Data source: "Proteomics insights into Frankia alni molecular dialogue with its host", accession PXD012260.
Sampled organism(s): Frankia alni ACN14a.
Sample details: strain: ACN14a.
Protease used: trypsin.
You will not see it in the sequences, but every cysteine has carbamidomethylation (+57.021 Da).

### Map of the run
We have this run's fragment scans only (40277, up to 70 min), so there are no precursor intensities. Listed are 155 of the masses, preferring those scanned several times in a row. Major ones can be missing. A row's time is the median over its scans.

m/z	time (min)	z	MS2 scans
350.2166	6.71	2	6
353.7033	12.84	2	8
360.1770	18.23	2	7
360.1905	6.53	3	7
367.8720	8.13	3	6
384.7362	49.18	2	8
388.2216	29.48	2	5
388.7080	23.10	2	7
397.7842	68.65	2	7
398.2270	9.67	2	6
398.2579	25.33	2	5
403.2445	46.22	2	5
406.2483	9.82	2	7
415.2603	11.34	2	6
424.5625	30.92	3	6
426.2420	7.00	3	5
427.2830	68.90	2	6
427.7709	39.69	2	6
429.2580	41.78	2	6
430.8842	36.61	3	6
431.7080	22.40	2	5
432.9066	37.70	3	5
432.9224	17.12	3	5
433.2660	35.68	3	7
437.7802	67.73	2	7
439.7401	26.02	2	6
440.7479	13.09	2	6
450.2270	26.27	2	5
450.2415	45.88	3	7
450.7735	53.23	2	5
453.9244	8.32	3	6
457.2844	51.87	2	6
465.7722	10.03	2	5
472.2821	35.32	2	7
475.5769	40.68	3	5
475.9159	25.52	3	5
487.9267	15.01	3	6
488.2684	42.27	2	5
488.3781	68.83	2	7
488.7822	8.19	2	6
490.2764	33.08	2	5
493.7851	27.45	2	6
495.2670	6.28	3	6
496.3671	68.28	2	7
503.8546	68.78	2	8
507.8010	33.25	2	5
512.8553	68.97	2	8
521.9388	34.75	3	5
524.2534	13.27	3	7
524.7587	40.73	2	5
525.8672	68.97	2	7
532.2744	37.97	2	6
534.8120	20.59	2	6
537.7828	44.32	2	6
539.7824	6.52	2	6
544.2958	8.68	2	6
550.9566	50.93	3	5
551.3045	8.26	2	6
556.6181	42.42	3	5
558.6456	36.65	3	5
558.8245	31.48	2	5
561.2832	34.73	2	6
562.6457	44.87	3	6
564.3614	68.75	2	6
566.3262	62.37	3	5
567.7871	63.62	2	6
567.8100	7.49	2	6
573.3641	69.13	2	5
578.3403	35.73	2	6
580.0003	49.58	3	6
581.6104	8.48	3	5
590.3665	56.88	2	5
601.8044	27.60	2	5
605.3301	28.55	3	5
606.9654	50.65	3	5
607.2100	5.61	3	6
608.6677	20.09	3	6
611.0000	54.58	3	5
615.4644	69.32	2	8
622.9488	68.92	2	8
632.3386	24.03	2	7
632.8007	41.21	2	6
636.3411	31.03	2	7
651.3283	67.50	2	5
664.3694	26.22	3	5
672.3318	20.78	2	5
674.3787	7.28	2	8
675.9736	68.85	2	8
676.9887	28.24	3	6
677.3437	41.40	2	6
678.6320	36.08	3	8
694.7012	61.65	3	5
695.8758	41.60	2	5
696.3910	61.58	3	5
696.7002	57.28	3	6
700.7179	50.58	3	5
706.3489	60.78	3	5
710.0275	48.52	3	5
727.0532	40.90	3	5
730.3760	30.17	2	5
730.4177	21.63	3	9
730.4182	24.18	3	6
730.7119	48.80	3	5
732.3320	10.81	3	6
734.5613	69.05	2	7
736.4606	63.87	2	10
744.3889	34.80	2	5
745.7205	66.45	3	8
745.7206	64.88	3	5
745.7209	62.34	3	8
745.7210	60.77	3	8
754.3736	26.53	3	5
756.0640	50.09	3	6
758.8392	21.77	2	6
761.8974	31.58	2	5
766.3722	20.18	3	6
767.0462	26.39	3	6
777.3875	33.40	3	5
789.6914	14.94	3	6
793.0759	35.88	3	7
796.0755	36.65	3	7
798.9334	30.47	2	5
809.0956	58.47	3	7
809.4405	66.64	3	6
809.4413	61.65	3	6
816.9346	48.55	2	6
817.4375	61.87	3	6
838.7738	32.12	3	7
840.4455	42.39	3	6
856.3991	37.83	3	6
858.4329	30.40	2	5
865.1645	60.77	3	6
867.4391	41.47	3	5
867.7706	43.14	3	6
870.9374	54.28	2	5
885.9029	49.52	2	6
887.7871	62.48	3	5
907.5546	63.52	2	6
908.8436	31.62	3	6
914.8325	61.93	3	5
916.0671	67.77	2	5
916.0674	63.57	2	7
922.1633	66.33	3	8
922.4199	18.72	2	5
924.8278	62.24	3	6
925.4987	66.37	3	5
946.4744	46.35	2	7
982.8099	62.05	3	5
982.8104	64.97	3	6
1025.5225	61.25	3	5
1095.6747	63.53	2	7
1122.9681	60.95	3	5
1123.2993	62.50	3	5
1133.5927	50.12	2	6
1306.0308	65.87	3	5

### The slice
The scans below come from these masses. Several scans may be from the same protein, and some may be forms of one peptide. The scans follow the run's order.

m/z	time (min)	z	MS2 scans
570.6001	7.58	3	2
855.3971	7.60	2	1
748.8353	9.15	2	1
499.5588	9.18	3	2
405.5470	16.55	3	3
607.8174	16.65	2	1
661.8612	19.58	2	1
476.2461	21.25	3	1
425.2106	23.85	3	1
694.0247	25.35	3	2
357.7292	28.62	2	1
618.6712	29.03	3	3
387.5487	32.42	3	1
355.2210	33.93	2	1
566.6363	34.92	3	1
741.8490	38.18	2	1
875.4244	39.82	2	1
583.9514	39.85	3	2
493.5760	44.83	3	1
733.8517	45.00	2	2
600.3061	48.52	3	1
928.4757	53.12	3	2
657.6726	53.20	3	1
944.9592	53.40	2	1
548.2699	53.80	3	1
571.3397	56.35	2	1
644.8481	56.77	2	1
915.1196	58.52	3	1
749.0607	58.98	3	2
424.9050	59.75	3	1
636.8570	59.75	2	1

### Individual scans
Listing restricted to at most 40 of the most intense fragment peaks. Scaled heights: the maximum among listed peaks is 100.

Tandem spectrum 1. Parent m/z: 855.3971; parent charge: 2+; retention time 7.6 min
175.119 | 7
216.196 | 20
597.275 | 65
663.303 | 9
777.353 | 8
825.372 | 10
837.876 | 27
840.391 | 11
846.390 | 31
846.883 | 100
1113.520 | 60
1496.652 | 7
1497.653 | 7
Candidate: GRGNPDSFHSASHGAGR
Assignment confidence: probable, 90%
Protein: 3'-phosphate/5'-hydroxy nucleic acid ligase (FRAAL4283, Q0RHU8)
Identified fragments: 846.883 (precursor-NH3^2); 597.275 (b6); 1113.520 (y11); 846.390 (precursor-H2O^2); 663.303 (y13^2); 1497.653 (y15 13C); 1496.652 (y15); 175.119 (y1)

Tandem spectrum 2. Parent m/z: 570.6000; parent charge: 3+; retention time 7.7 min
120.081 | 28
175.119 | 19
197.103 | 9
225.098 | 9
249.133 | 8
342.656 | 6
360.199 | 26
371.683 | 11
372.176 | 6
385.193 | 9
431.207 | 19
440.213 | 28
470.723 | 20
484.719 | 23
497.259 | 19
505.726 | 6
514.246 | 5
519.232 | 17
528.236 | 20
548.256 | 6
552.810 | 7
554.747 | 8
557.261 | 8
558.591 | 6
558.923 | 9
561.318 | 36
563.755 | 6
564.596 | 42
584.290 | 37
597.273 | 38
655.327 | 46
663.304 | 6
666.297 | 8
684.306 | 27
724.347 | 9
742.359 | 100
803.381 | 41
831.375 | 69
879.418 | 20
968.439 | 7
The same neutral mass as scan 1, in a different charge state and at about the same time. Shared peaks include scan 1's b6, y1 and y13^2.
Candidate: GRGNPDSFHSASHGAGR
Assignment confidence: confident, 99%
Protein: 3'-phosphate/5'-hydroxy nucleic acid ligase (FRAAL4283, Q0RHU8)
Identified fragments: 742.359 (y8); 831.375 (b8); 655.327 (y7); 564.596 (precursor-H2O^3); 803.381 (a8); 597.273 (b6); 584.290 (y6); 440.213 (y9^2); 120.081 (immonium F); 684.306 (b7); 360.199 (y4); 484.719 (b9^2); 528.236 (b10^2); 879.418 (y9); 175.119 (y1); 431.207 (y9-H2O^2); 497.259 (y5); 519.232 (b10-H2O^2); 371.683 (y8^2); 225.098 (int(HS)); 724.347 (y8-H2O); 385.193 (b4); 197.103 (b2-NH3); 666.297 (b7-H2O); 557.261 (y11^2); 554.747 (b11-H2O^2); 249.133 (y5^2); 968.439 (b9); 663.304 (y13^2); 563.755 (b11^2); 342.656 (b7^2); 548.256 (y11-H2O^2)

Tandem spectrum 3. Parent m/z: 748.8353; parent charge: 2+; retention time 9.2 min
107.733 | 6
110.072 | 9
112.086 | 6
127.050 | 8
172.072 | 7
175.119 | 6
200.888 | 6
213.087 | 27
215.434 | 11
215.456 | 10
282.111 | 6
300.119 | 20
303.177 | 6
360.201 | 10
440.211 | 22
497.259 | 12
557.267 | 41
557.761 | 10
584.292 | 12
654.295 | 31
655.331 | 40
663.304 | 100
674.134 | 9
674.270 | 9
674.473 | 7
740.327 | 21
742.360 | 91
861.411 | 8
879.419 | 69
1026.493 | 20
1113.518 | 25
Relative to scan 2, the neutral mass is about 213.12 Da lighter. Recurring here: that scan's y5, y6, y7, y8, y9, y9^2, y11^2 and y13^2. Moved by the same mass: scan 2's b4 to 172.072 (b2 here).
Candidate: GNPDSFHSASHGAGR
Assignment confidence: confident, 99%
Protein: 3'-phosphate/5'-hydroxy nucleic acid ligase (FRAAL4283, Q0RHU8)
Identified fragments: 663.304 (y13^2); 742.360 (y8); 879.419 (y9); 557.267 (y11^2); 655.331 (y7); 654.295 (y13-H2O^2); 213.087 (int(PD)); 1113.518 (y11); 440.211 (y9^2); 740.327 (precursor-NH3^2); 1026.493 (y10); 300.119 (int(PDS)); 497.259 (y5); 584.292 (y6); 360.201 (y4); 110.072 (immonium H); 861.411 (y9-H2O); 172.072 (b2); 282.111 (int(PDS-H2O)); 175.119 (y1); 303.177 (y3); 112.086 (immonium R-NH3)

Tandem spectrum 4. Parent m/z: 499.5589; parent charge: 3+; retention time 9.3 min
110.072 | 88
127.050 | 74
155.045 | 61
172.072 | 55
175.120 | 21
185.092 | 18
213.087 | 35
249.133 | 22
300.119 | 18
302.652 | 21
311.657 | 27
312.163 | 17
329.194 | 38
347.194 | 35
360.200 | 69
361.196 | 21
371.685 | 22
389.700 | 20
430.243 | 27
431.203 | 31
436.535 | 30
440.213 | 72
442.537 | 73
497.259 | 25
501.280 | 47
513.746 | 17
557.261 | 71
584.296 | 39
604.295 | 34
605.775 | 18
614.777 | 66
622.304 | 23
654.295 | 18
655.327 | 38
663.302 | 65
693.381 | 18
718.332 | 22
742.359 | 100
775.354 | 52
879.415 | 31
The same neutral mass as scan 3, at another charge and at about the same time. Recurring here: scan 3's y5, y6, y7, y8, y9, y9^2, y11^2 and y13^2.
Candidate: GNPDSFHSASHGAGR
Assignment confidence: confident, 99%
Protein: 3'-phosphate/5'-hydroxy nucleic acid ligase (FRAAL4283, Q0RHU8)
Identified fragments: 742.359 (y8); 110.072 (immonium H); 442.537 (y13^3); 440.213 (y9^2); 557.261 (y11^2); 360.200 (y4); 614.777 (y12^2); 663.302 (y13^2); 155.045 (b2-NH3); 172.072 (b2); 584.296 (y6); 655.327 (y7); 213.087 (int(PD)); 879.415 (y9); 431.203 (y9-H2O^2); 497.259 (y5); 371.685 (y8^2); 249.133 (y5^2); 175.120 (y1); 605.775 (y12-H2O^2); 654.295 (y13-H2O^2); 300.119 (int(PDS)); 185.092 (int(PD-CO)); 513.746 (y10^2)
Looks chimeric with: HRSPGSVGGCATPGR [z=3] - 329.194 (y3); 430.243 (y4); 501.280 (y5); 622.304 (b6); 718.332 (y7); 775.354 (y8)

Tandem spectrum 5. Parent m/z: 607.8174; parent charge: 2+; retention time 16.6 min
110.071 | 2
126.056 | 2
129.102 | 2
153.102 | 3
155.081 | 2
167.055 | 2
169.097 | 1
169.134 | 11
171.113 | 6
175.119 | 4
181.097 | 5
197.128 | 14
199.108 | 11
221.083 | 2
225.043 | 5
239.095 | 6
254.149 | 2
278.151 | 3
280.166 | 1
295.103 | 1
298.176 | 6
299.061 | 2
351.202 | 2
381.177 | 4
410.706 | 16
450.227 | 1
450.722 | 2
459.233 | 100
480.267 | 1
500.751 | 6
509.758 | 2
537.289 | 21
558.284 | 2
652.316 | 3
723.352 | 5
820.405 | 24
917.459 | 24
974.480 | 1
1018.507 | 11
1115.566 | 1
Candidate: VPTPPADGPHAR
Assignment confidence: confident, 99%
Protein: 3'-phosphate/5'-hydroxy nucleic acid ligase (FRAAL4283, Q0RHU8)
Identified fragments: 459.233 (y9^2); 820.405 (y8); 917.459 (y9); 537.289 (y5); 410.706 (y8^2); 197.128 (b2); 169.134 (a2); 1018.507 (y10); 199.108 (int(PT)); 171.113 (int(PT-CO)); 500.751 (y10-H2O^2); 298.176 (b3); 723.352 (y7); 181.097 (int(PT-H2O)); 175.119 (y1); 381.177 (int(PPAD)); 652.316 (y6); 110.071 (immonium H); 509.758 (y10^2); 450.722 (y9-NH3^2); 558.284 (y11^2); 155.081 (int(GP)); 450.227 (y9-H2O^2); 280.166 (b3-H2O); 1115.566 (y11); 480.267 (y4); 169.097 (int(PA))

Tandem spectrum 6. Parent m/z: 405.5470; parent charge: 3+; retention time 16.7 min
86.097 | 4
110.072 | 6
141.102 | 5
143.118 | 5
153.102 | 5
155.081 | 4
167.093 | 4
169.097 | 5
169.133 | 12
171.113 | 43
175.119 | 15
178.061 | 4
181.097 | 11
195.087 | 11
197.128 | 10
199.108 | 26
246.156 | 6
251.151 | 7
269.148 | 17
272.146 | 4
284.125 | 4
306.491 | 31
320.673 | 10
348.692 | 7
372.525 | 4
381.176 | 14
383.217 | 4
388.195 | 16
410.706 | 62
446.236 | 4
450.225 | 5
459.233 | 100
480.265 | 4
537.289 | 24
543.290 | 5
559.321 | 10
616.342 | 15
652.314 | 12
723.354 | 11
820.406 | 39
Same neutral mass as scan 5, in a different charge state and at about the same time. Recurring here: scan 5's y1, y4, y5, y6, y7, y8, y8^2 and y9^2.
Candidate: VPTPPADGPHAR
Assignment confidence: confident, 99%
Protein: 3'-phosphate/5'-hydroxy nucleic acid ligase (FRAAL4283, Q0RHU8)
Identified fragments: 459.233 (y9^2); 410.706 (y8^2); 171.113 (int(PT-CO)); 820.406 (y8); 306.491 (y9^3); 199.108 (int(PT)); 537.289 (y5); 269.148 (y5^2); 175.119 (y1); 381.176 (int(PPAD)); 169.133 (a2); 652.314 (y6); 181.097 (int(PT-H2O)); 723.354 (y7); 197.128 (b2); 110.072 (immonium H); 246.156 (y2); 169.097 (int(PA)); 141.102 (int(PA-CO)); 450.225 (y9-H2O^2); 284.125 (int(PAD)); 372.525 (y11^3); 383.217 (y3); 155.081 (int(GP)); 480.265 (y4)

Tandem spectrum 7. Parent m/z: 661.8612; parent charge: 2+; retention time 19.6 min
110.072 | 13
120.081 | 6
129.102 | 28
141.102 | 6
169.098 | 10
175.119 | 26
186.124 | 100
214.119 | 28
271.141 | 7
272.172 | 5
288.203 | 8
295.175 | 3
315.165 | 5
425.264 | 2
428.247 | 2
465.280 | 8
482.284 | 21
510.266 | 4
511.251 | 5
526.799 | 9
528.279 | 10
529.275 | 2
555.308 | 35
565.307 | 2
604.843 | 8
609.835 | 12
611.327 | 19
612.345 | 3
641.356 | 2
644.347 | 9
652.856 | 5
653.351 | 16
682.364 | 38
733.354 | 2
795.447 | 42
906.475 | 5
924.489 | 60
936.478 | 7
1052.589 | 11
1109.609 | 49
Candidate: NVGKELAEGHIR
Assignment confidence: confident, 99%
Protein: 3'-phosphate/5'-hydroxy nucleic acid ligase (FRAAL4283, Q0RHU8)
Identified fragments: 186.124 (a2); 924.489 (y8); 1109.609 (y10); 795.447 (y7); 682.364 (y6); 555.308 (y10^2); 214.119 (b2); 175.119 (y1); 482.284 (y4); 611.327 (y5); 653.351 (precursor-NH3^2); 110.072 (immonium H); 1052.589 (y9); 528.279 (b5); 526.799 (y9^2); 288.203 (y2); 604.843 (y11^2); 271.141 (b3); 652.856 (precursor-H2O^2); 906.475 (y8-H2O); 315.165 (int(GKE)); 511.251 (b5-NH3); 510.266 (b5-H2O); 425.264 (y3); 641.356 (b6)

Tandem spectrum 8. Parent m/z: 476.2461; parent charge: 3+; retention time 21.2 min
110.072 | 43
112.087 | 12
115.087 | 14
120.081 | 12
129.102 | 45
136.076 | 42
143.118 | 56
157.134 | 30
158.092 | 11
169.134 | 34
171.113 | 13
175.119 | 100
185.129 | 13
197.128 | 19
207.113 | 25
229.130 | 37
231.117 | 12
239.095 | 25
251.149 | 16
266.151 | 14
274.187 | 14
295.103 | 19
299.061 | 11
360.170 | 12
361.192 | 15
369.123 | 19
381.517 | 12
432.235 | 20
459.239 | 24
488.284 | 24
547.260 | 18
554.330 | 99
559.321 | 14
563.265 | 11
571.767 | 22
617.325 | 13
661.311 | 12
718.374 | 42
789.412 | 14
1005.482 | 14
Candidate: GILHSEKNDAWR via the M+1 peak
Assignment confidence: confident, 99%
Protein: PIRIN-like protein (FRAAL1705, Q0RQ19)
Identified fragments: 175.119 (y1); 143.118 (a2); 110.072 (immonium H); 571.767 (y9^2); 432.235 (y3); 547.260 (y4); 361.192 (y2); 789.412 (y6); 1005.482 (y8); 171.113 (b2); 661.311 (y5); 381.517 (y9^3); 112.087 (immonium R-NH3); 563.265 (y9-NH3^2); 158.092 (y1-NH3)

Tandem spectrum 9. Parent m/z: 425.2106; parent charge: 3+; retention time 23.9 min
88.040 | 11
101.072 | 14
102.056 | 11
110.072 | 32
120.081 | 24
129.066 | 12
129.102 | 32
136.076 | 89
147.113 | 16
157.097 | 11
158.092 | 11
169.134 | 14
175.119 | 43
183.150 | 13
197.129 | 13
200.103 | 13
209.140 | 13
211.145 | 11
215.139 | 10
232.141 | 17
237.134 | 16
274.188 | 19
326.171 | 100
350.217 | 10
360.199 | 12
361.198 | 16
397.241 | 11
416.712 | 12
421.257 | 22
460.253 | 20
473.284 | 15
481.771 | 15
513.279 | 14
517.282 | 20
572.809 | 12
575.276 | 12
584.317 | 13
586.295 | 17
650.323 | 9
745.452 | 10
Candidate: HVIAYDDGEVR
Assignment confidence: confident, 99%
Protein: MutT-like protein (FRAAL4301, Q0RHT0)
Identified fragments: 136.076 (immonium Y); 175.119 (y1); 110.072 (immonium H); 421.257 (b4); 460.253 (y4); 274.188 (y2); 237.134 (b2); 209.140 (a2); 584.317 (b5); 575.276 (y5); 88.040 (immonium D); 158.092 (y1-NH3); 102.056 (immonium E); 350.217 (b3)

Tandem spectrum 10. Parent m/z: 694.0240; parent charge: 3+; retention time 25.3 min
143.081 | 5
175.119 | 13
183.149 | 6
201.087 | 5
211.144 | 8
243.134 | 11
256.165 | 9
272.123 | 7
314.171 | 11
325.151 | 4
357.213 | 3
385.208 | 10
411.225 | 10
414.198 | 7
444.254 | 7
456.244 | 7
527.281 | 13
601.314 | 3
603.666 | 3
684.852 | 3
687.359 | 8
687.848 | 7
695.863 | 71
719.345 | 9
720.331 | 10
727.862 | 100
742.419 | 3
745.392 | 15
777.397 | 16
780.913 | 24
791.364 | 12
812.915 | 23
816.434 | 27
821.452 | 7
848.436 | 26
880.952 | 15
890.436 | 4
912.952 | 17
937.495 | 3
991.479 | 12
Candidate: AALEAAVPVGM[Oxidation]TSHREPTAR
Assignment confidence: probable, 90%
Protein: 3'-phosphate/5'-hydroxy nucleic acid ligase (FRAAL4283, Q0RHU8)
Identified fragments: 727.862 (y13^2); 695.863 (y13-CH4SO^2); 816.434 (y16-CH4SO^2); 848.436 (y16^2); 780.913 (y15-CH4SO^2); 812.915 (y15^2); 912.952 (y17^2); 777.397 (y14^2); 745.392 (y14-CH4SO^2); 880.952 (y17-CH4SO^2); 527.281 (b6); 175.119 (y1); 243.134 (int(LE)); 314.171 (int(ALE)); 385.208 (b4); 256.165 (b3); 719.345 (y13-NH3^2); 444.254 (y4); 456.244 (b5); 272.123 (int(EAA)); 201.087 (int(EA)); 143.081 (b2); 357.213 (a4)
Looks chimeric with: GEPITVAGDGSQTR [z=2] - 720.331 (y7); 791.364 (y8); 890.436 (y9); 991.479 (y10)

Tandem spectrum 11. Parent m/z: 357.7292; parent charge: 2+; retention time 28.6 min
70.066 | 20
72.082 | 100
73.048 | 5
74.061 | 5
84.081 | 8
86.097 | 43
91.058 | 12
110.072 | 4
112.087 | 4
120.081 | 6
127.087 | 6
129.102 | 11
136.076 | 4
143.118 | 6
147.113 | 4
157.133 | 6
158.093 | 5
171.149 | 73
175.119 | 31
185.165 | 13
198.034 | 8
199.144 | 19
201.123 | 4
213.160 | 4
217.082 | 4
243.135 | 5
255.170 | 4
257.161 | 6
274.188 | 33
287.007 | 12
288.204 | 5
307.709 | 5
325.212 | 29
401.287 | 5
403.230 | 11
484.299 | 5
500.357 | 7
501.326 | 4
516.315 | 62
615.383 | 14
Candidate: VVIGAGAK
Assignment confidence: confident, 98%
Protein: Serine acetyltransferase (cysE, Q0RKG3)
Identified fragments: 72.082 (immonium V); 171.149 (a2); 516.315 (y6); 86.097 (immonium L/I); 199.144 (b2); 615.383 (y7); 185.165 (int(VI-CO)); 403.230 (y5); 129.102 (y1-H2O); 84.081 (immonium K-NH3); 257.161 (y3-H2O); 147.113 (y1); 213.160 (int(VI)); 201.123 (y2-NH3)

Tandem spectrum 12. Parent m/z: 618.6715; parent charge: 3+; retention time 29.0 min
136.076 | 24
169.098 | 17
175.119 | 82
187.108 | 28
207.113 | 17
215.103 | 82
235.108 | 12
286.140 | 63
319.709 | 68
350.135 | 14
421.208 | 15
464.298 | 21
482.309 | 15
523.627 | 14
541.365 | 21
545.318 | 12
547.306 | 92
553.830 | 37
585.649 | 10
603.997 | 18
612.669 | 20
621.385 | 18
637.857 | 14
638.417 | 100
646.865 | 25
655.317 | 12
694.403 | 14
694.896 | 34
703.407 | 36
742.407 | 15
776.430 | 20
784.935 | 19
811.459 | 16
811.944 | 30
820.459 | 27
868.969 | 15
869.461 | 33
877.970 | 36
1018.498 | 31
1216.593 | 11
Candidate: VDAYLADRNPTPPLRR
Assignment confidence: confident, 99%
Protein: Aminopeptidase N (FRAAL1858, Q0RPM3)
Identified fragments: 638.417 (y5); 547.306 (y14^3); 215.103 (b2); 175.119 (y1); 319.709 (y5^2); 286.140 (b3); 553.830 (y9^2); 703.407 (y12^2); 877.970 (y15^2); 694.896 (y12-NH3^2); 869.461 (y15-NH3^2); 1018.498 (b9); 811.944 (y14-NH3^2); 187.108 (a2); 820.459 (y14^2); 646.865 (y11^2); 136.076 (immonium Y); 464.298 (int(PPLR)); 612.669 (precursor-H2O^3); 776.430 (y13-NH3^2); 784.935 (y13^2); 621.385 (y5-NH3); 207.113 (int(AY-CO)); 811.459 (y14-H2O^2); 868.969 (y15-H2O^2); 637.857 (y11-H2O^2); 350.135 (int(DAY)); 694.403 (y12-H2O^2); 523.627 (y13^3); 235.108 (int(AY)); 545.318 (y9-NH3^2); 1216.593 (b11); 585.649 (y15^3)

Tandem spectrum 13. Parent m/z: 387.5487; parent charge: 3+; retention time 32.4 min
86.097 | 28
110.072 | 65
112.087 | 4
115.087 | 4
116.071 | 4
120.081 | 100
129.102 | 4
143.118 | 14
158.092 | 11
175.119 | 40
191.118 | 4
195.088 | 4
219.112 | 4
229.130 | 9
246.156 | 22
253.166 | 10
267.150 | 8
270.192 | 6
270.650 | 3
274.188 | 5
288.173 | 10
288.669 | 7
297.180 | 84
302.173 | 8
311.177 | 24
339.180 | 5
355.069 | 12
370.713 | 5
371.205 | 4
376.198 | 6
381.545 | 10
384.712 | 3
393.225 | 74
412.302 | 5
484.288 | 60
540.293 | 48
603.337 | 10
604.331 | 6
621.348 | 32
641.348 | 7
Candidate: LRVDHFFAR
Assignment confidence: confident, 99%
Protein: MutT-like protein (FRAAL4301, Q0RHT0)
Identified fragments: 120.081 (immonium F); 393.225 (y3); 110.072 (immonium H); 484.288 (b4); 540.293 (y4); 175.119 (y1); 621.348 (b5); 86.097 (immonium L/I); 311.177 (b5^2); 246.156 (y2); 158.092 (y1-NH3); 603.337 (b5-H2O); 253.166 (b2-NH3); 381.545 (precursor-H2O^3); 229.130 (y2-NH3); 302.173 (b5-H2O^2); 376.198 (y3-NH3); 270.192 (b2); 339.180 (y5^2); 371.205 (int(RVD)); 112.087 (immonium R-NH3); 191.118 (int(FA-CO)); 219.112 (int(FA)); 384.712 (b6^2); 270.650 (y4^2)

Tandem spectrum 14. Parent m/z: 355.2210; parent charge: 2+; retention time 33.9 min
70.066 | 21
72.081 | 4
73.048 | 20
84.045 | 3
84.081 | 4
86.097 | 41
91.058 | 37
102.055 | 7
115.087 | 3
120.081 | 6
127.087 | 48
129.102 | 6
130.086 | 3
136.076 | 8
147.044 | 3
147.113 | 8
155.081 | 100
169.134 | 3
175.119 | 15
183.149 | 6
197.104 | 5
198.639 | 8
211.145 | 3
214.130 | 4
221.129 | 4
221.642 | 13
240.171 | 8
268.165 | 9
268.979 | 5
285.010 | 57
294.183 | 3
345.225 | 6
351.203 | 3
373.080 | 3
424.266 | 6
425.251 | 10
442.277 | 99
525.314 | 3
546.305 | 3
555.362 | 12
Candidate: GPLPGLR
Assignment confidence: probable, 95%
Protein: 3'-phosphate/5'-hydroxy nucleic acid ligase (FRAAL4283, Q0RHU8)
Identified fragments: 155.081 (b2); 442.277 (y4); 127.087 (a2); 86.097 (immonium L/I); 70.066 (immonium P); 175.119 (y1); 221.642 (y4^2); 555.362 (y5); 425.251 (y4-NH3); 268.165 (b3); 240.171 (a3); 345.225 (y3); 183.149 (int(PL-CO)); 424.266 (y4-H2O); 211.145 (int(PL))

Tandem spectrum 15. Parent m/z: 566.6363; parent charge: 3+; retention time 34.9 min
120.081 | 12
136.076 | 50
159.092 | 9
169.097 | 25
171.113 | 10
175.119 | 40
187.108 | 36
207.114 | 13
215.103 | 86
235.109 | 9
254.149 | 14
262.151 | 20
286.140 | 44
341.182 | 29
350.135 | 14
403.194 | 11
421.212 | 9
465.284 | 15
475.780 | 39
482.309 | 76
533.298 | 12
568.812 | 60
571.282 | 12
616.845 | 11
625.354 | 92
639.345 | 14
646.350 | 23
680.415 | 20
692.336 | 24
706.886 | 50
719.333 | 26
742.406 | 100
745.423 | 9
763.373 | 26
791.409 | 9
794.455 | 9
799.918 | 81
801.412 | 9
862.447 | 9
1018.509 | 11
Relative to scan 12, the neutral mass is about 156.11 Da lighter. The peaks in common include scan 12's b2, b3 and y1. Shifted by that mass, divided by the ion's charge: scan 12's y5 to 482.309 (y4 here), y9^2 to 475.780 (y8^2 here), y11^2 to 568.812 (y10^2 here), y12^2 to 625.354 (y11^2 here), y13^2 to 706.886 (y12^2 here).
Candidate: VDAYLADRNPTPPLR
Assignment confidence: confident, 99%
Protein: Aminopeptidase N (FRAAL1858, Q0RPM3)
Identified fragments: 742.406 (y13^2); 625.354 (y11^2); 215.103 (b2); 799.918 (y14^2); 482.309 (y4); 568.812 (y10^2); 136.076 (immonium Y); 706.886 (y12^2); 286.140 (b3); 175.119 (y1); 475.780 (y8^2); 187.108 (a2); 680.415 (y6); 465.284 (y4-NH3); 350.135 (int(DAY)); 207.114 (int(AY-CO)); 533.298 (y9^2); 616.845 (y11-NH3^2); 791.409 (y14-NH3^2); 794.455 (y7); 235.109 (int(AY))

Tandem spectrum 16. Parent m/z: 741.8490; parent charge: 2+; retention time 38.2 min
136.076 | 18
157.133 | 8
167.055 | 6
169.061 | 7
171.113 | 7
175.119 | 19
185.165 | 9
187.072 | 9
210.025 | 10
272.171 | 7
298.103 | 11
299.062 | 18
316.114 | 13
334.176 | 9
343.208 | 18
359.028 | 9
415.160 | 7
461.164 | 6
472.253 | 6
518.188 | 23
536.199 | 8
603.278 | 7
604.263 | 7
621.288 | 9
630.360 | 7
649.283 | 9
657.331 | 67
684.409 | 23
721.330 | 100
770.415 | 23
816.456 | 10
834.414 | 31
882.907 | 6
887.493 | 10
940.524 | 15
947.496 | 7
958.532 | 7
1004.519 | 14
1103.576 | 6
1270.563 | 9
Candidate: EGEYGIIPGSM[Oxidation]GTR
Assignment confidence: confident, 99%
Protein: 3'-phosphate/5'-hydroxy nucleic acid ligase (FRAAL4283, Q0RHU8)
Identified fragments: 721.330 (y7); 657.331 (y7-CH4SO); 834.414 (y8); 770.415 (y8-CH4SO); 518.188 (b5-H2O); 175.119 (y1); 136.076 (immonium Y); 940.524 (y10-CH4SO); 1004.519 (y10); 316.114 (b3); 298.103 (b3-H2O); 621.288 (a6); 334.176 (int(YGI)); 649.283 (b6); 187.072 (b2); 536.199 (b5); 947.496 (y9); 171.113 (int(GI)); 169.061 (b2-H2O); 461.164 (b4-H2O)

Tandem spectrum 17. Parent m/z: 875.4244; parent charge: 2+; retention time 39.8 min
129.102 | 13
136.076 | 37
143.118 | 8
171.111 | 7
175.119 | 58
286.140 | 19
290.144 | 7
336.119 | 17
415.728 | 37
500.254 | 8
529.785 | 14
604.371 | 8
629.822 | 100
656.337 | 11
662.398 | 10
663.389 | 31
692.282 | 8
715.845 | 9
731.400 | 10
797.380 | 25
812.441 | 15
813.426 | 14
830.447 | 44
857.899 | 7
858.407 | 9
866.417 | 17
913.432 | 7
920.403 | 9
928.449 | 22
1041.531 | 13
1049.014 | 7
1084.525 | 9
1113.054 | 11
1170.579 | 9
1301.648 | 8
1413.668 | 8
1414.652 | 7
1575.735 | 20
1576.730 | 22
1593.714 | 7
Candidate: GVYGDAEIDAELARDR
Assignment confidence: probable, 90%
Protein: Aminopeptidase N (FRAAL1858, Q0RPM3)
Identified fragments: 629.822 (y11^2); 175.119 (y1); 830.447 (y7); 136.076 (immonium Y); 797.380 (y14^2); 1576.730 (y14-NH3); 928.449 (y8-NH3); 1575.735 (b15); 866.417 (precursor-H2O^2); 336.119 (int(YGD)); 812.441 (y7-H2O); 813.426 (y7-NH3); 529.785 (y9^2); 129.102 (a2); 1041.531 (y9-NH3); 1170.579 (y10-NH3); 715.845 (y13^2); 920.403 (b9); 1413.668 (y13-NH3); 500.254 (y4-NH3); 692.282 (b7); 290.144 (y2)

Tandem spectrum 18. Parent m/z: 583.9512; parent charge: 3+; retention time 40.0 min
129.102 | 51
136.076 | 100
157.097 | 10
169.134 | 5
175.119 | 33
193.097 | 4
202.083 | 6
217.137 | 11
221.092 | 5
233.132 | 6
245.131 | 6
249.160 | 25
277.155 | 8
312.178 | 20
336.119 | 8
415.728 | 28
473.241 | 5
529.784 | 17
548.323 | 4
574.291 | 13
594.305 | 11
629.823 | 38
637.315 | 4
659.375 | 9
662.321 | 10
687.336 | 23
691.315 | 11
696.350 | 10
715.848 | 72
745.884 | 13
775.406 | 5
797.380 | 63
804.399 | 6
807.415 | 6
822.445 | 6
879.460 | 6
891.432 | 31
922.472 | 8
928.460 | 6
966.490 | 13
The same neutral mass as scan 17, in a different charge state and at about the same time. Recurring here: that scan's y1, y9^2, y11^2, y13^2 and y14^2.
Candidate: GVYGDAEIDAELARDR
Assignment confidence: confident, 99%
Protein: Aminopeptidase N (FRAAL1858, Q0RPM3)
Identified fragments: 136.076 (immonium Y); 715.848 (y13^2); 797.380 (y14^2); 129.102 (a2); 629.823 (y11^2); 175.119 (y1); 415.728 (y7^2); 687.336 (y12^2); 529.784 (y9^2); 594.305 (y10^2); 157.097 (b2); 336.119 (int(YGD)); 221.092 (int(YG)); 473.241 (y8^2); 193.097 (int(YG-CO))

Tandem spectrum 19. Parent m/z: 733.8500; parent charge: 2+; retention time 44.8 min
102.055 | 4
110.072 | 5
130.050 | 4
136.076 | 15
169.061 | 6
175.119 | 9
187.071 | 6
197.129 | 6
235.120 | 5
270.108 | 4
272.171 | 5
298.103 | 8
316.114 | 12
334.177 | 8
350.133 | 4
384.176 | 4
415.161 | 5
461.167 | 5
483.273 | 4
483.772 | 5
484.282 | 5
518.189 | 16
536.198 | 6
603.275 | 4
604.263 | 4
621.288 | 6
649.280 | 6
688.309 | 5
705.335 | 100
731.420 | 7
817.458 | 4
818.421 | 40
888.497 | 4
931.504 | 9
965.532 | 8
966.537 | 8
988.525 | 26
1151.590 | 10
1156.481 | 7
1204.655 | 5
Against scan 16, the neutral mass is about 16.00 Da lighter. The peaks in common include that scan's b2, b3, b5, b6 and y1. Moved by the same mass: scan 16's y7 to 705.335, y8 to 818.421, y9 to 931.504, y10 to 988.525.
Candidate: EGEYGIIPGSMGTR
Assignment confidence: confident, 99%
Protein: 3'-phosphate/5'-hydroxy nucleic acid ligase (FRAAL4283, Q0RHU8)
Identified fragments: 705.335 (y7); 818.421 (y8); 988.525 (y10); 518.189 (b5-H2O); 136.076 (immonium Y); 316.114 (b3); 1151.590 (y11); 175.119 (y1); 931.504 (y9); 334.177 (int(YGI)); 298.103 (b3-H2O); 187.071 (b2); 536.198 (b5); 621.288 (a6); 649.280 (b6); 169.061 (b2-H2O); 461.167 (b4-H2O); 688.309 (y7-NH3); 350.133 (int(GEY)); 102.055 (a1)

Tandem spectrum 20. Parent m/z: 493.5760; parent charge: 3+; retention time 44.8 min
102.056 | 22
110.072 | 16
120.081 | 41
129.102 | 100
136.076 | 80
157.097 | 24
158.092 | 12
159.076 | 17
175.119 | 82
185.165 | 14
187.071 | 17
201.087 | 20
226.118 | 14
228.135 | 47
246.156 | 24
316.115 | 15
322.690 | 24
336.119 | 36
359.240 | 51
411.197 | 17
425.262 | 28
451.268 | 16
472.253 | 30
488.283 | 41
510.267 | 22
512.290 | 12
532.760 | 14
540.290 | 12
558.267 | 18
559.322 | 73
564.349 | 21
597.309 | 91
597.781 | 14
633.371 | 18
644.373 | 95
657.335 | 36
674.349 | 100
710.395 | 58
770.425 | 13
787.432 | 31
Candidate: GVYGDAEIDAELAR
Assignment confidence: confident, 99%
Protein: Aminopeptidase N (FRAAL1858, Q0RPM3)
Identified fragments: 129.102 (a2); 674.349 (y6); 175.119 (y1); 136.076 (immonium Y); 559.322 (y5); 359.240 (y3); 488.283 (y4); 336.119 (int(YGD)); 787.432 (y7); 157.097 (b2); 246.156 (y2); 102.056 (immonium E); 201.087 (int(AE)); 159.076 (int(DA-CO)); 187.071 (int(DA)); 316.115 (int(DAE)); 158.092 (y1-NH3)
Looks chimeric with: VPQGQFLLGDLHR [z=3] - 425.262 (y3); 510.267 (b5); 540.290 (y4); 597.309 (y5); 657.335 (b6); 710.395 (y6); 770.425 (b7)

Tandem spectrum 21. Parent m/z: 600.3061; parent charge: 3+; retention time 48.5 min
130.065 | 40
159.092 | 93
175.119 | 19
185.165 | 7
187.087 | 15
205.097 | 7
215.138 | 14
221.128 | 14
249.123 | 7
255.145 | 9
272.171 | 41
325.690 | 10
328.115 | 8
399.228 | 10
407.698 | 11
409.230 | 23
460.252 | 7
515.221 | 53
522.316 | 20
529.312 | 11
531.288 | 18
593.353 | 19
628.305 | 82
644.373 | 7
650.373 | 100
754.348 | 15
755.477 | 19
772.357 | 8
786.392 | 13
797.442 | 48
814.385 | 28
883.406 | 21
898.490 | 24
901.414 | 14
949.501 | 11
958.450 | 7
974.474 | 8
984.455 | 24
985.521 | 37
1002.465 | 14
Candidate: RQDDLWSTFGALHPR
Assignment confidence: confident, 99%
Protein: 3'-phosphate/5'-hydroxy nucleic acid ligase (FRAAL4283, Q0RHU8)
Identified fragments: 650.373 (y6); 159.092 (immonium W); 628.305 (b5); 515.221 (b4); 797.442 (y7); 272.171 (y2); 985.521 (y9); 814.385 (b6); 984.455 (b8-H2O); 898.490 (y8); 409.230 (y3); 883.406 (b7-H2O); 522.316 (y4); 593.353 (y5); 175.119 (y1); 901.414 (b7); 1002.465 (b8); 221.128 (int(TF-CO)); 786.392 (a6); 407.698 (b6^2); 325.690 (y6^2); 399.228 (y7^2); 255.145 (y2-NH3); 974.474 (a8); 205.097 (int(FG)); 249.123 (int(TF))

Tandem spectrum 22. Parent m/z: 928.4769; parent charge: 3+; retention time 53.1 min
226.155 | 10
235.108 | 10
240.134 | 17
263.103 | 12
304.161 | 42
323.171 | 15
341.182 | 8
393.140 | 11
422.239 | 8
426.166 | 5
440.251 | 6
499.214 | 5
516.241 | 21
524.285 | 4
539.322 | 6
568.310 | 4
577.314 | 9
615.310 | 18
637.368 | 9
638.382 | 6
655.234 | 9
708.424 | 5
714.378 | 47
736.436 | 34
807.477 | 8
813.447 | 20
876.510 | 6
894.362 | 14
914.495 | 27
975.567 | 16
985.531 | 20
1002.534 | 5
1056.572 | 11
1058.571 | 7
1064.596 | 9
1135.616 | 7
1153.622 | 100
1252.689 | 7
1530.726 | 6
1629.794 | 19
Candidate: DFYNDPAAPKPNSIVPAATVVVPDER via the M+1 peak
Assignment confidence: confident, 99%
Protein: MutT-like protein (FRAAL4301, Q0RHT0)
Identified fragments: 1153.622 (y11); 714.378 (y6); 304.161 (y2); 914.495 (y8); 516.241 (y4); 813.447 (y7); 985.531 (y9); 1629.794 (b15); 615.310 (y5); 240.134 (int(PAA)); 894.362 (b8); 263.103 (b2); 1056.572 (y10); 393.140 (int(YND)); 235.108 (a2); 226.155 (int(PK)); 637.368 (int(PKPNSI)); 577.314 (y11^2); 1064.596 (y21^2); 655.234 (b5); 341.182 (int(PAAT)); 1252.689 (y12); 1135.616 (y11-H2O); 539.322 (int(PAATVV)); 1530.726 (b14); 440.251 (int(PAATV)); 499.214 (y4-NH3); 426.166 (b3); 524.285 (int(PKPNS)); 568.310 (y11-H2O^2)

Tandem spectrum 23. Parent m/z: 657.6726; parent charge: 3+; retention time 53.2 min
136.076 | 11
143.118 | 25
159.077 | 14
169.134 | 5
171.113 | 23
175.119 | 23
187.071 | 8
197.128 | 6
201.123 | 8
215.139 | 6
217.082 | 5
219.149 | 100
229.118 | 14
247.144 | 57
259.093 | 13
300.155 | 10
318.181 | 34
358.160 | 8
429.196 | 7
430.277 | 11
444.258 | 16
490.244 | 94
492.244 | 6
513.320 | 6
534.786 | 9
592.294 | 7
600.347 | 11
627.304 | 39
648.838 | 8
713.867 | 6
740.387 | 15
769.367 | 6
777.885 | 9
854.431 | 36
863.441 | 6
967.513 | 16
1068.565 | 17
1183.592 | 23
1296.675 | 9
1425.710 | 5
Candidate: FVAVEELDTLNLHPSMR
Assignment confidence: confident, 99%
Protein: MutT-like protein (FRAAL4301, Q0RHT0)
Identified fragments: 219.149 (a2); 490.244 (y4); 247.144 (b2); 627.304 (y5); 854.431 (y7); 318.181 (b3); 143.118 (int(VA-CO)); 1183.592 (y10); 175.119 (y1); 171.113 (int(VA)); 1068.565 (y9); 967.513 (y8); 740.387 (y6); 229.118 (int(VE)); 259.093 (int(EE)); 300.155 (int(AVE)); 1296.675 (y11); 534.786 (y9^2); 777.885 (y13^2); 648.838 (y11^2); 201.123 (int(VE-CO)); 358.160 (int(VEE)); 429.196 (int(AVEE)); 592.294 (y10^2); 215.139 (int(TL)); 769.367 (y13-NH3^2); 197.128 (int(TL-H2O)); 1425.710 (y12); 217.082 (int(DT))

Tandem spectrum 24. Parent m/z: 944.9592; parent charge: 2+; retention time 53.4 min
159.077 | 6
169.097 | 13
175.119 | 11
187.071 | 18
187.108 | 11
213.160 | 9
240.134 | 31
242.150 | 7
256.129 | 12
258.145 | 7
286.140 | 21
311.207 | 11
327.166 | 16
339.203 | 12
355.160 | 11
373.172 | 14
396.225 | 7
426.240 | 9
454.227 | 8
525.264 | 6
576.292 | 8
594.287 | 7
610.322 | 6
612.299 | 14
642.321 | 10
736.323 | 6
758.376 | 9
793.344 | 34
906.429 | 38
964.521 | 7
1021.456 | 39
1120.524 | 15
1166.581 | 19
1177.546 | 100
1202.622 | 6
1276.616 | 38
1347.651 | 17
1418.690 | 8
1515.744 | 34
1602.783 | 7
Candidate: DAVSPAAVGVDIGCGMAAAR via the M+1 peak
Assignment confidence: confident, 99%
Protein: 3'-phosphate/5'-hydroxy nucleic acid ligase (FRAAL4283, Q0RHU8)
Identified fragments: 1177.546 (y12); 1021.456 (y10); 906.429 (y9); 1276.616 (y13); 793.344 (y8); 1515.744 (y16); 240.134 (int(PAA)); 286.140 (b3); 187.071 (b2); 1347.651 (y14); 327.166 (int(SPAA)); 1120.524 (y11); 612.299 (b7); 373.172 (b4); 169.097 (int(PA)); 339.203 (int(PAAV)); 256.129 (int(SPA)); 355.160 (b4-H2O); 175.119 (y1); 187.108 (int(VS)); 758.376 (y16^2); 576.292 (y6); 1418.690 (y15); 396.225 (int(PAAVG)); 242.150 (int(AAV)); 1602.783 (y17); 594.287 (b7-H2O); 258.145 (a3); 159.077 (a2); 736.323 (y7)

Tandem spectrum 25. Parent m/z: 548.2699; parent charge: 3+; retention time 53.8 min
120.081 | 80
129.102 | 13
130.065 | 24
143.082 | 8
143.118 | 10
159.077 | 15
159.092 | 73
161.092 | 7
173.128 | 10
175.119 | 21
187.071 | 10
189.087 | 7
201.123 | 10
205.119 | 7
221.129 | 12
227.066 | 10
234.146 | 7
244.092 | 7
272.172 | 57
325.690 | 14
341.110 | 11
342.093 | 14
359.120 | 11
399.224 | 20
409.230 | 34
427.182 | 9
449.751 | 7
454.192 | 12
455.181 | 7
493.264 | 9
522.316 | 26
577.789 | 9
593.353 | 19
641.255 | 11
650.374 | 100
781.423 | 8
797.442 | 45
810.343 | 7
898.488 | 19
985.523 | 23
Against scan 21, this peptide measures about 156.11 Da lighter. The peaks in common include scan 21's y4, y5, y6, y6^2, y7, y7^2, y8 and y9. Moved by the same mass: that scan's b4 to 359.120 (b3 here).
Candidate: QDDLWSTFGALHPR
Assignment confidence: confident, 99%
Protein: 3'-phosphate/5'-hydroxy nucleic acid ligase (FRAAL4283, Q0RHU8)
Identified fragments: 650.374 (y6); 120.081 (immonium F); 159.092 (immonium W); 272.172 (y2); 797.442 (y7); 409.230 (y3); 522.316 (y4); 985.523 (y9); 175.119 (y1); 399.224 (y7^2); 898.488 (y8); 593.353 (y5); 342.093 (b3-NH3); 325.690 (y6^2); 454.192 (b4-H2O); 341.110 (b3-H2O); 641.255 (b5-NH3); 359.120 (b3); 227.066 (b2-NH3); 577.789 (y10-NH3^2); 493.264 (y9^2); 244.092 (b2); 455.181 (b4-NH3); 449.751 (y8^2); 161.092 (int(ST-CO)); 189.087 (int(ST)); 205.119 (y3^2)

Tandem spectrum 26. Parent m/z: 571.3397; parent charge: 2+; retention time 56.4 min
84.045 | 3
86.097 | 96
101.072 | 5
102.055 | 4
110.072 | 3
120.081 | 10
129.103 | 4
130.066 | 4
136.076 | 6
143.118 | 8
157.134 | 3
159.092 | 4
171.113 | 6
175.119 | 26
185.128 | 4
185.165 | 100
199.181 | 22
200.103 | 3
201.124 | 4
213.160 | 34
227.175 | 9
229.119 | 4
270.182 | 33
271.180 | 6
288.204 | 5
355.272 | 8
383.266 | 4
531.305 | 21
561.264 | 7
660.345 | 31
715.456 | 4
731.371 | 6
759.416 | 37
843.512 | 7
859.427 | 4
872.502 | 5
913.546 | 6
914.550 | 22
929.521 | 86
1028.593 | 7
Candidate: LVGLVEGWLR
Assignment confidence: confident, 99%
Protein: MutT/nudix-family hydrolase (FRAAL0655, Q0RSX5)
Identified fragments: 185.165 (a2); 86.097 (immonium L/I); 929.521 (y8); 759.416 (y6); 213.160 (b2); 270.182 (b3); 660.345 (y5); 175.119 (y1); 531.305 (y4); 355.272 (a4); 143.118 (int(GL-CO)); 1028.593 (y9); 171.113 (int(GL)); 271.180 (y2-NH3); 872.502 (y7); 288.204 (y2); 201.124 (int(VE-CO)); 102.055 (immonium E); 229.119 (int(VE)); 159.092 (immonium W); 383.266 (b4); 84.045 (immonium E-H2O)

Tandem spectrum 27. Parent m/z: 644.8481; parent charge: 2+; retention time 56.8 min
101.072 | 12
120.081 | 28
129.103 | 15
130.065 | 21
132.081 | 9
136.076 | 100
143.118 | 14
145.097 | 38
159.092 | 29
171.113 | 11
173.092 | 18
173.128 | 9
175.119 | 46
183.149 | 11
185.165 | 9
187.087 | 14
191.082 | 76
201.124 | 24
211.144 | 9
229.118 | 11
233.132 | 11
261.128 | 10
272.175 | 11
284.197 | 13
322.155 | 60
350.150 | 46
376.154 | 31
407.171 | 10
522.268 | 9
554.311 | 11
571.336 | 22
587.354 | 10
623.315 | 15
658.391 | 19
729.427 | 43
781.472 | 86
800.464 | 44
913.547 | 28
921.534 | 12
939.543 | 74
Candidate: DLM[Oxidation]LAAAVEALR
Assignment confidence: confident, 99%
Protein: 3'-phosphate/5'-hydroxy nucleic acid ligase (FRAAL4283, Q0RHU8)
Identified fragments: 175.119 (y1); 800.464 (y8); 729.427 (y7); 376.154 (b3); 913.547 (y9); 201.124 (a2); 658.391 (y6); 229.118 (b2); 587.354 (y5)

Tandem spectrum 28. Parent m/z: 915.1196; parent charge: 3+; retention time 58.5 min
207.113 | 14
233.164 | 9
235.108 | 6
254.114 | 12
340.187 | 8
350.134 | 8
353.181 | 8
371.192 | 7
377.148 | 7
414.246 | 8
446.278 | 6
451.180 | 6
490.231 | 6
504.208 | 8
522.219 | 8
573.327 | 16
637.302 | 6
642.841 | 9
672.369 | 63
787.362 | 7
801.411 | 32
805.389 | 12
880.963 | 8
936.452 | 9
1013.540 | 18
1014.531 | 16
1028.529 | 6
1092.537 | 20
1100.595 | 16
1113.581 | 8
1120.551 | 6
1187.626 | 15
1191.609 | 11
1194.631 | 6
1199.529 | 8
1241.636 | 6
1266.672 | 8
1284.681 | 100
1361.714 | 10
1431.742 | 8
Candidate: SFDTASTITQM[Oxidation]LFPSSVIEPETVAR
Assignment confidence: confident, 99%
Protein: Aminopeptidase N (FRAAL1858, Q0RPM3)
Identified fragments: 1284.681 (y12); 672.369 (y6); 801.411 (y7); 1100.595 (y10); 1187.626 (y11); 207.113 (a2); 642.841 (y12^2); 340.187 (int(IEP)); 1199.529 (b11); 504.208 (b5-H2O); 1431.742 (y13); 1266.672 (y12-H2O); 522.219 (b5); 350.134 (b3); 371.192 (int(PSSV)); 377.148 (int(TQM[Oxidation])); 235.108 (b2); 490.231 (int(ITQM[Oxidation])); 451.180 (b4); 446.278 (y4)

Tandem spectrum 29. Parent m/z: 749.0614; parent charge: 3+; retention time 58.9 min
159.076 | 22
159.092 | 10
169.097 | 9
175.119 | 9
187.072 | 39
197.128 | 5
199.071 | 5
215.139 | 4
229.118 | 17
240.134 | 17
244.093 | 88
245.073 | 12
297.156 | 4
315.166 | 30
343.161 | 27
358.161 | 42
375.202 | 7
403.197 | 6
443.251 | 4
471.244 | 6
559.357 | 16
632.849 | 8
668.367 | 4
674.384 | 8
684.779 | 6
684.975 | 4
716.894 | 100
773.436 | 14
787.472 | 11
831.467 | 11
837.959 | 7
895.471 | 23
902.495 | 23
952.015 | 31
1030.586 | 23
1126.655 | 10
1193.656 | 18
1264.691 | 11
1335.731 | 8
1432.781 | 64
Candidate: DAGVLDEIPAAYKDIDTVLAR
Assignment confidence: confident, 99%
Protein: 3'-phosphate/5'-hydroxy nucleic acid ligase (FRAAL4283, Q0RHU8)
Identified fragments: 716.894 (y13^2); 244.093 (b3); 1432.781 (y13); 358.161 (int(LDE)); 187.072 (b2); 952.015 (y17^2); 315.166 (a4); 343.161 (b4); 1030.586 (y9); 895.471 (y16^2); 902.495 (y8); 159.076 (a2); 1193.656 (y10); 240.134 (int(PAA)); 229.118 (int(LD)); 559.357 (y5); 773.436 (y14^2); 787.472 (y7); 1264.691 (y11); 169.097 (int(PA)); 175.119 (y1); 674.384 (y6); 632.849 (y11^2); 1335.731 (y12); 837.959 (y15^2); 403.197 (int(PAAY)); 471.244 (int(LDEI)); 668.367 (y12^2)

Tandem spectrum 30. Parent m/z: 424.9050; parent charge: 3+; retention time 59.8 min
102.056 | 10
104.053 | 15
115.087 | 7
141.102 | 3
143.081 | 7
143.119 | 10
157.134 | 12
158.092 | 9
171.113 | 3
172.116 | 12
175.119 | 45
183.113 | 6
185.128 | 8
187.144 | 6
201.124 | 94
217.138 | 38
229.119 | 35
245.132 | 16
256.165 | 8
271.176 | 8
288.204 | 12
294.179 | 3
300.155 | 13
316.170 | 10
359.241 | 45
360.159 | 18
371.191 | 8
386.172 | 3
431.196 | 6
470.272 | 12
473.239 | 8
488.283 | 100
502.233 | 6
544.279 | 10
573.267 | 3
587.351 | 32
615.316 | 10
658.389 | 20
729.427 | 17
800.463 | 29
Relative to scan 27, the neutral mass is about 15.99 Da lighter. Recurring here: that scan's b2, y1, y5, y6, y7 and y8. Moved by the same mass: scan 27's b3 to 360.159.
Candidate: DLMLAAAVEALR
Assignment confidence: confident, 99%
Protein: 3'-phosphate/5'-hydroxy nucleic acid ligase (FRAAL4283, Q0RHU8)
Identified fragments: 488.283 (y4); 201.124 (a2); 175.119 (y1); 359.241 (y3); 217.138 (int(LM-CO)); 229.119 (b2); 587.351 (y5); 800.463 (y8); 658.389 (y6); 360.159 (b3); 729.427 (y7); 245.132 (int(LM)); 104.053 (immonium M); 300.155 (int(AVE)); 157.134 (int(LA-CO)); 470.272 (y4-H2O); 288.204 (y2); 615.316 (b6); 143.119 (int(AV-CO)); 544.279 (b5); 316.170 (int(MLA)); 102.056 (immonium E); 158.092 (y1-NH3); 185.128 (int(LA)); 473.239 (b4); 256.165 (int(LAA)); 271.176 (y2-NH3); 371.191 (int(AAVE)); 115.087 (int(AA-CO)); 143.081 (int(AA)); 294.179 (y5^2); 171.113 (int(AV))

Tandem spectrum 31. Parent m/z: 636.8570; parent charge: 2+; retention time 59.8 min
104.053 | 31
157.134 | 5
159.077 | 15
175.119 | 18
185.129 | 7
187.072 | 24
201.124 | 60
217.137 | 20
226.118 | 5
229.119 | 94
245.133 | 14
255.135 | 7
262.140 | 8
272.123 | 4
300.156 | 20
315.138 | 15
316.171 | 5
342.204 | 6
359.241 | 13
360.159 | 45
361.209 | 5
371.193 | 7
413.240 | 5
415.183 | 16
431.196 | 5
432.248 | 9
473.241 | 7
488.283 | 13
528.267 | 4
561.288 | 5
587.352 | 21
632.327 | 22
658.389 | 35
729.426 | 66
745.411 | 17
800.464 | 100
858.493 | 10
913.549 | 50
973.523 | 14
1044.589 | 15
The same neutral mass as scan 30, in a different charge state and at about the same time. Recurring here: that scan's b4, y1, y3, y4, y5, y6, y7 and y8.
Candidate: DLMLAAAVEALR
Assignment confidence: probable, 90%
Protein: 3'-phosphate/5'-hydroxy nucleic acid ligase (FRAAL4283, Q0RHU8)
Identified fragments: 800.464 (y8); 229.119 (b2); 729.426 (y7); 201.124 (a2); 913.549 (y9); 360.159 (b3); 658.389 (y6); 104.053 (immonium M); 587.352 (y5); 217.137 (int(LM-CO)); 175.119 (y1); 1044.589 (y10); 245.133 (int(LM)); 359.241 (y3); 488.283 (y4); 371.193 (int(AAVE)); 185.129 (int(LA)); 473.241 (b4); 157.134 (int(LA-CO)); 316.171 (int(MLA)); 413.240 (int(VEAL))
Looks chimeric with: DALDLIAEAVDK [z=2] - 187.072 (b2); 262.140 (y2); 300.156 (b3); 361.209 (y3); 415.183 (b4); 432.248 (y4); 528.267 (b5); 561.288 (y5); 632.327 (y6); 745.411 (y7); 858.493 (y8); 973.523 (y9)

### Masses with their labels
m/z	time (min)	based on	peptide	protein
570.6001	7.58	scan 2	GRGNPDSFHSASHGAGR	3'-phosphate/5'-hydroxy nucleic acid ligase (Q0RHU8)
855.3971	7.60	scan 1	GRGNPDSFHSASHGAGR	3'-phosphate/5'-hydroxy nucleic acid ligase (Q0RHU8)
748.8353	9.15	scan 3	GNPDSFHSASHGAGR	3'-phosphate/5'-hydroxy nucleic acid ligase (Q0RHU8)
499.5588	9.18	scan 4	GNPDSFHSASHGAGR	3'-phosphate/5'-hydroxy nucleic acid ligase (Q0RHU8)
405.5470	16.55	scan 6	VPTPPADGPHAR	3'-phosphate/5'-hydroxy nucleic acid ligase (Q0RHU8)
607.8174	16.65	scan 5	VPTPPADGPHAR	3'-phosphate/5'-hydroxy nucleic acid ligase (Q0RHU8)
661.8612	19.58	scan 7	NVGKELAEGHIR	3'-phosphate/5'-hydroxy nucleic acid ligase (Q0RHU8)
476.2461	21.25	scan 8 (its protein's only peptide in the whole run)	GILHSEKNDAWR via the M+1 peak	PIRIN-like protein (Q0RQ19) (rests on one peptide)
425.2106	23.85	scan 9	HVIAYDDGEVR	MutT-like protein (Q0RHT0)
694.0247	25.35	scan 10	AALEAAVPVGM[Oxidation]TSHREPTAR	3'-phosphate/5'-hydroxy nucleic acid ligase (Q0RHU8)
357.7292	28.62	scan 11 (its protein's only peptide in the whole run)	VVIGAGAK	cysE (rests on one peptide)
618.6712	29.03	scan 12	VDAYLADRNPTPPLRR	Aminopeptidase N (Q0RPM3)
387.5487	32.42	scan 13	LRVDHFFAR	MutT-like protein (Q0RHT0)
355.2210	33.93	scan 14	GPLPGLR	3'-phosphate/5'-hydroxy nucleic acid ligase (Q0RHU8)
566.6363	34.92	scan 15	VDAYLADRNPTPPLR	Aminopeptidase N (Q0RPM3)
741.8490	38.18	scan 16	EGEYGIIPGSM[Oxidation]GTR	3'-phosphate/5'-hydroxy nucleic acid ligase (Q0RHU8)
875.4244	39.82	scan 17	GVYGDAEIDAELARDR	Aminopeptidase N (Q0RPM3)
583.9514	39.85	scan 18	GVYGDAEIDAELARDR	Aminopeptidase N (Q0RPM3)
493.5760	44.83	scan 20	GVYGDAEIDAELAR	Aminopeptidase N (Q0RPM3)
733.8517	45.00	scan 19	EGEYGIIPGSMGTR	3'-phosphate/5'-hydroxy nucleic acid ligase (Q0RHU8)
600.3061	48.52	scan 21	RQDDLWSTFGALHPR	3'-phosphate/5'-hydroxy nucleic acid ligase (Q0RHU8)
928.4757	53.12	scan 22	DFYNDPAAPKPNSIVPAATVVVPDER via the M+1 peak	MutT-like protein (Q0RHT0)
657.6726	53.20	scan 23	FVAVEELDTLNLHPSMR	MutT-like protein (Q0RHT0)
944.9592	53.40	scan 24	DAVSPAAVGVDIGCGMAAAR via the M+1 peak	3'-phosphate/5'-hydroxy nucleic acid ligase (Q0RHU8)
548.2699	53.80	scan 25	QDDLWSTFGALHPR	3'-phosphate/5'-hydroxy nucleic acid ligase (Q0RHU8)
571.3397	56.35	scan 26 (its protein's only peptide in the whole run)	LVGLVEGWLR	MutT/nudix-family hydrolase (Q0RSX5) (rests on one peptide)
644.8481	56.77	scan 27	DLM[Oxidation]LAAAVEALR	3'-phosphate/5'-hydroxy nucleic acid ligase (Q0RHU8)
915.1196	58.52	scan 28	SFDTASTITQM[Oxidation]LFPSSVIEPETVAR	Aminopeptidase N (Q0RPM3)
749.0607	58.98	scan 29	DAGVLDEIPAAYKDIDTVLAR	3'-phosphate/5'-hydroxy nucleic acid ligase (Q0RHU8)
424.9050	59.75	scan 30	DLMLAAAVEALR	3'-phosphate/5'-hydroxy nucleic acid ligase (Q0RHU8)
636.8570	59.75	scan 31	DLMLAAAVEALR	3'-phosphate/5'-hydroxy nucleic acid ligase (Q0RHU8)

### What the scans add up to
- Scans 1, 2, 3, 4, 5, 6, 7, 10, 14, 16, 19, 21, 24, 25, 27, 29, 30 and 31: 12 peptides of 3'-phosphate/5'-hydroxy nucleic acid ligase (FRAAL4283, Q0RHU8). These scans cover residues 66-85, 102-121, 124-138, 180-191, 236-266, 302-315, 321-337 and 365-385 of its 404 residues.
- Scans 9, 13, 22 and 23: 4 peptides of MutT-like protein (FRAAL4301, Q0RHT0). These scans cover residues 5-30, 87-97 and 125-150 of its 157 residues.
- Scans 12, 15, 17, 18, 20 and 28: 5 peptides of Aminopeptidase N (FRAAL1858, Q0RPM3). These scans cover residues 696-711 and 785-825 of its 849 residues.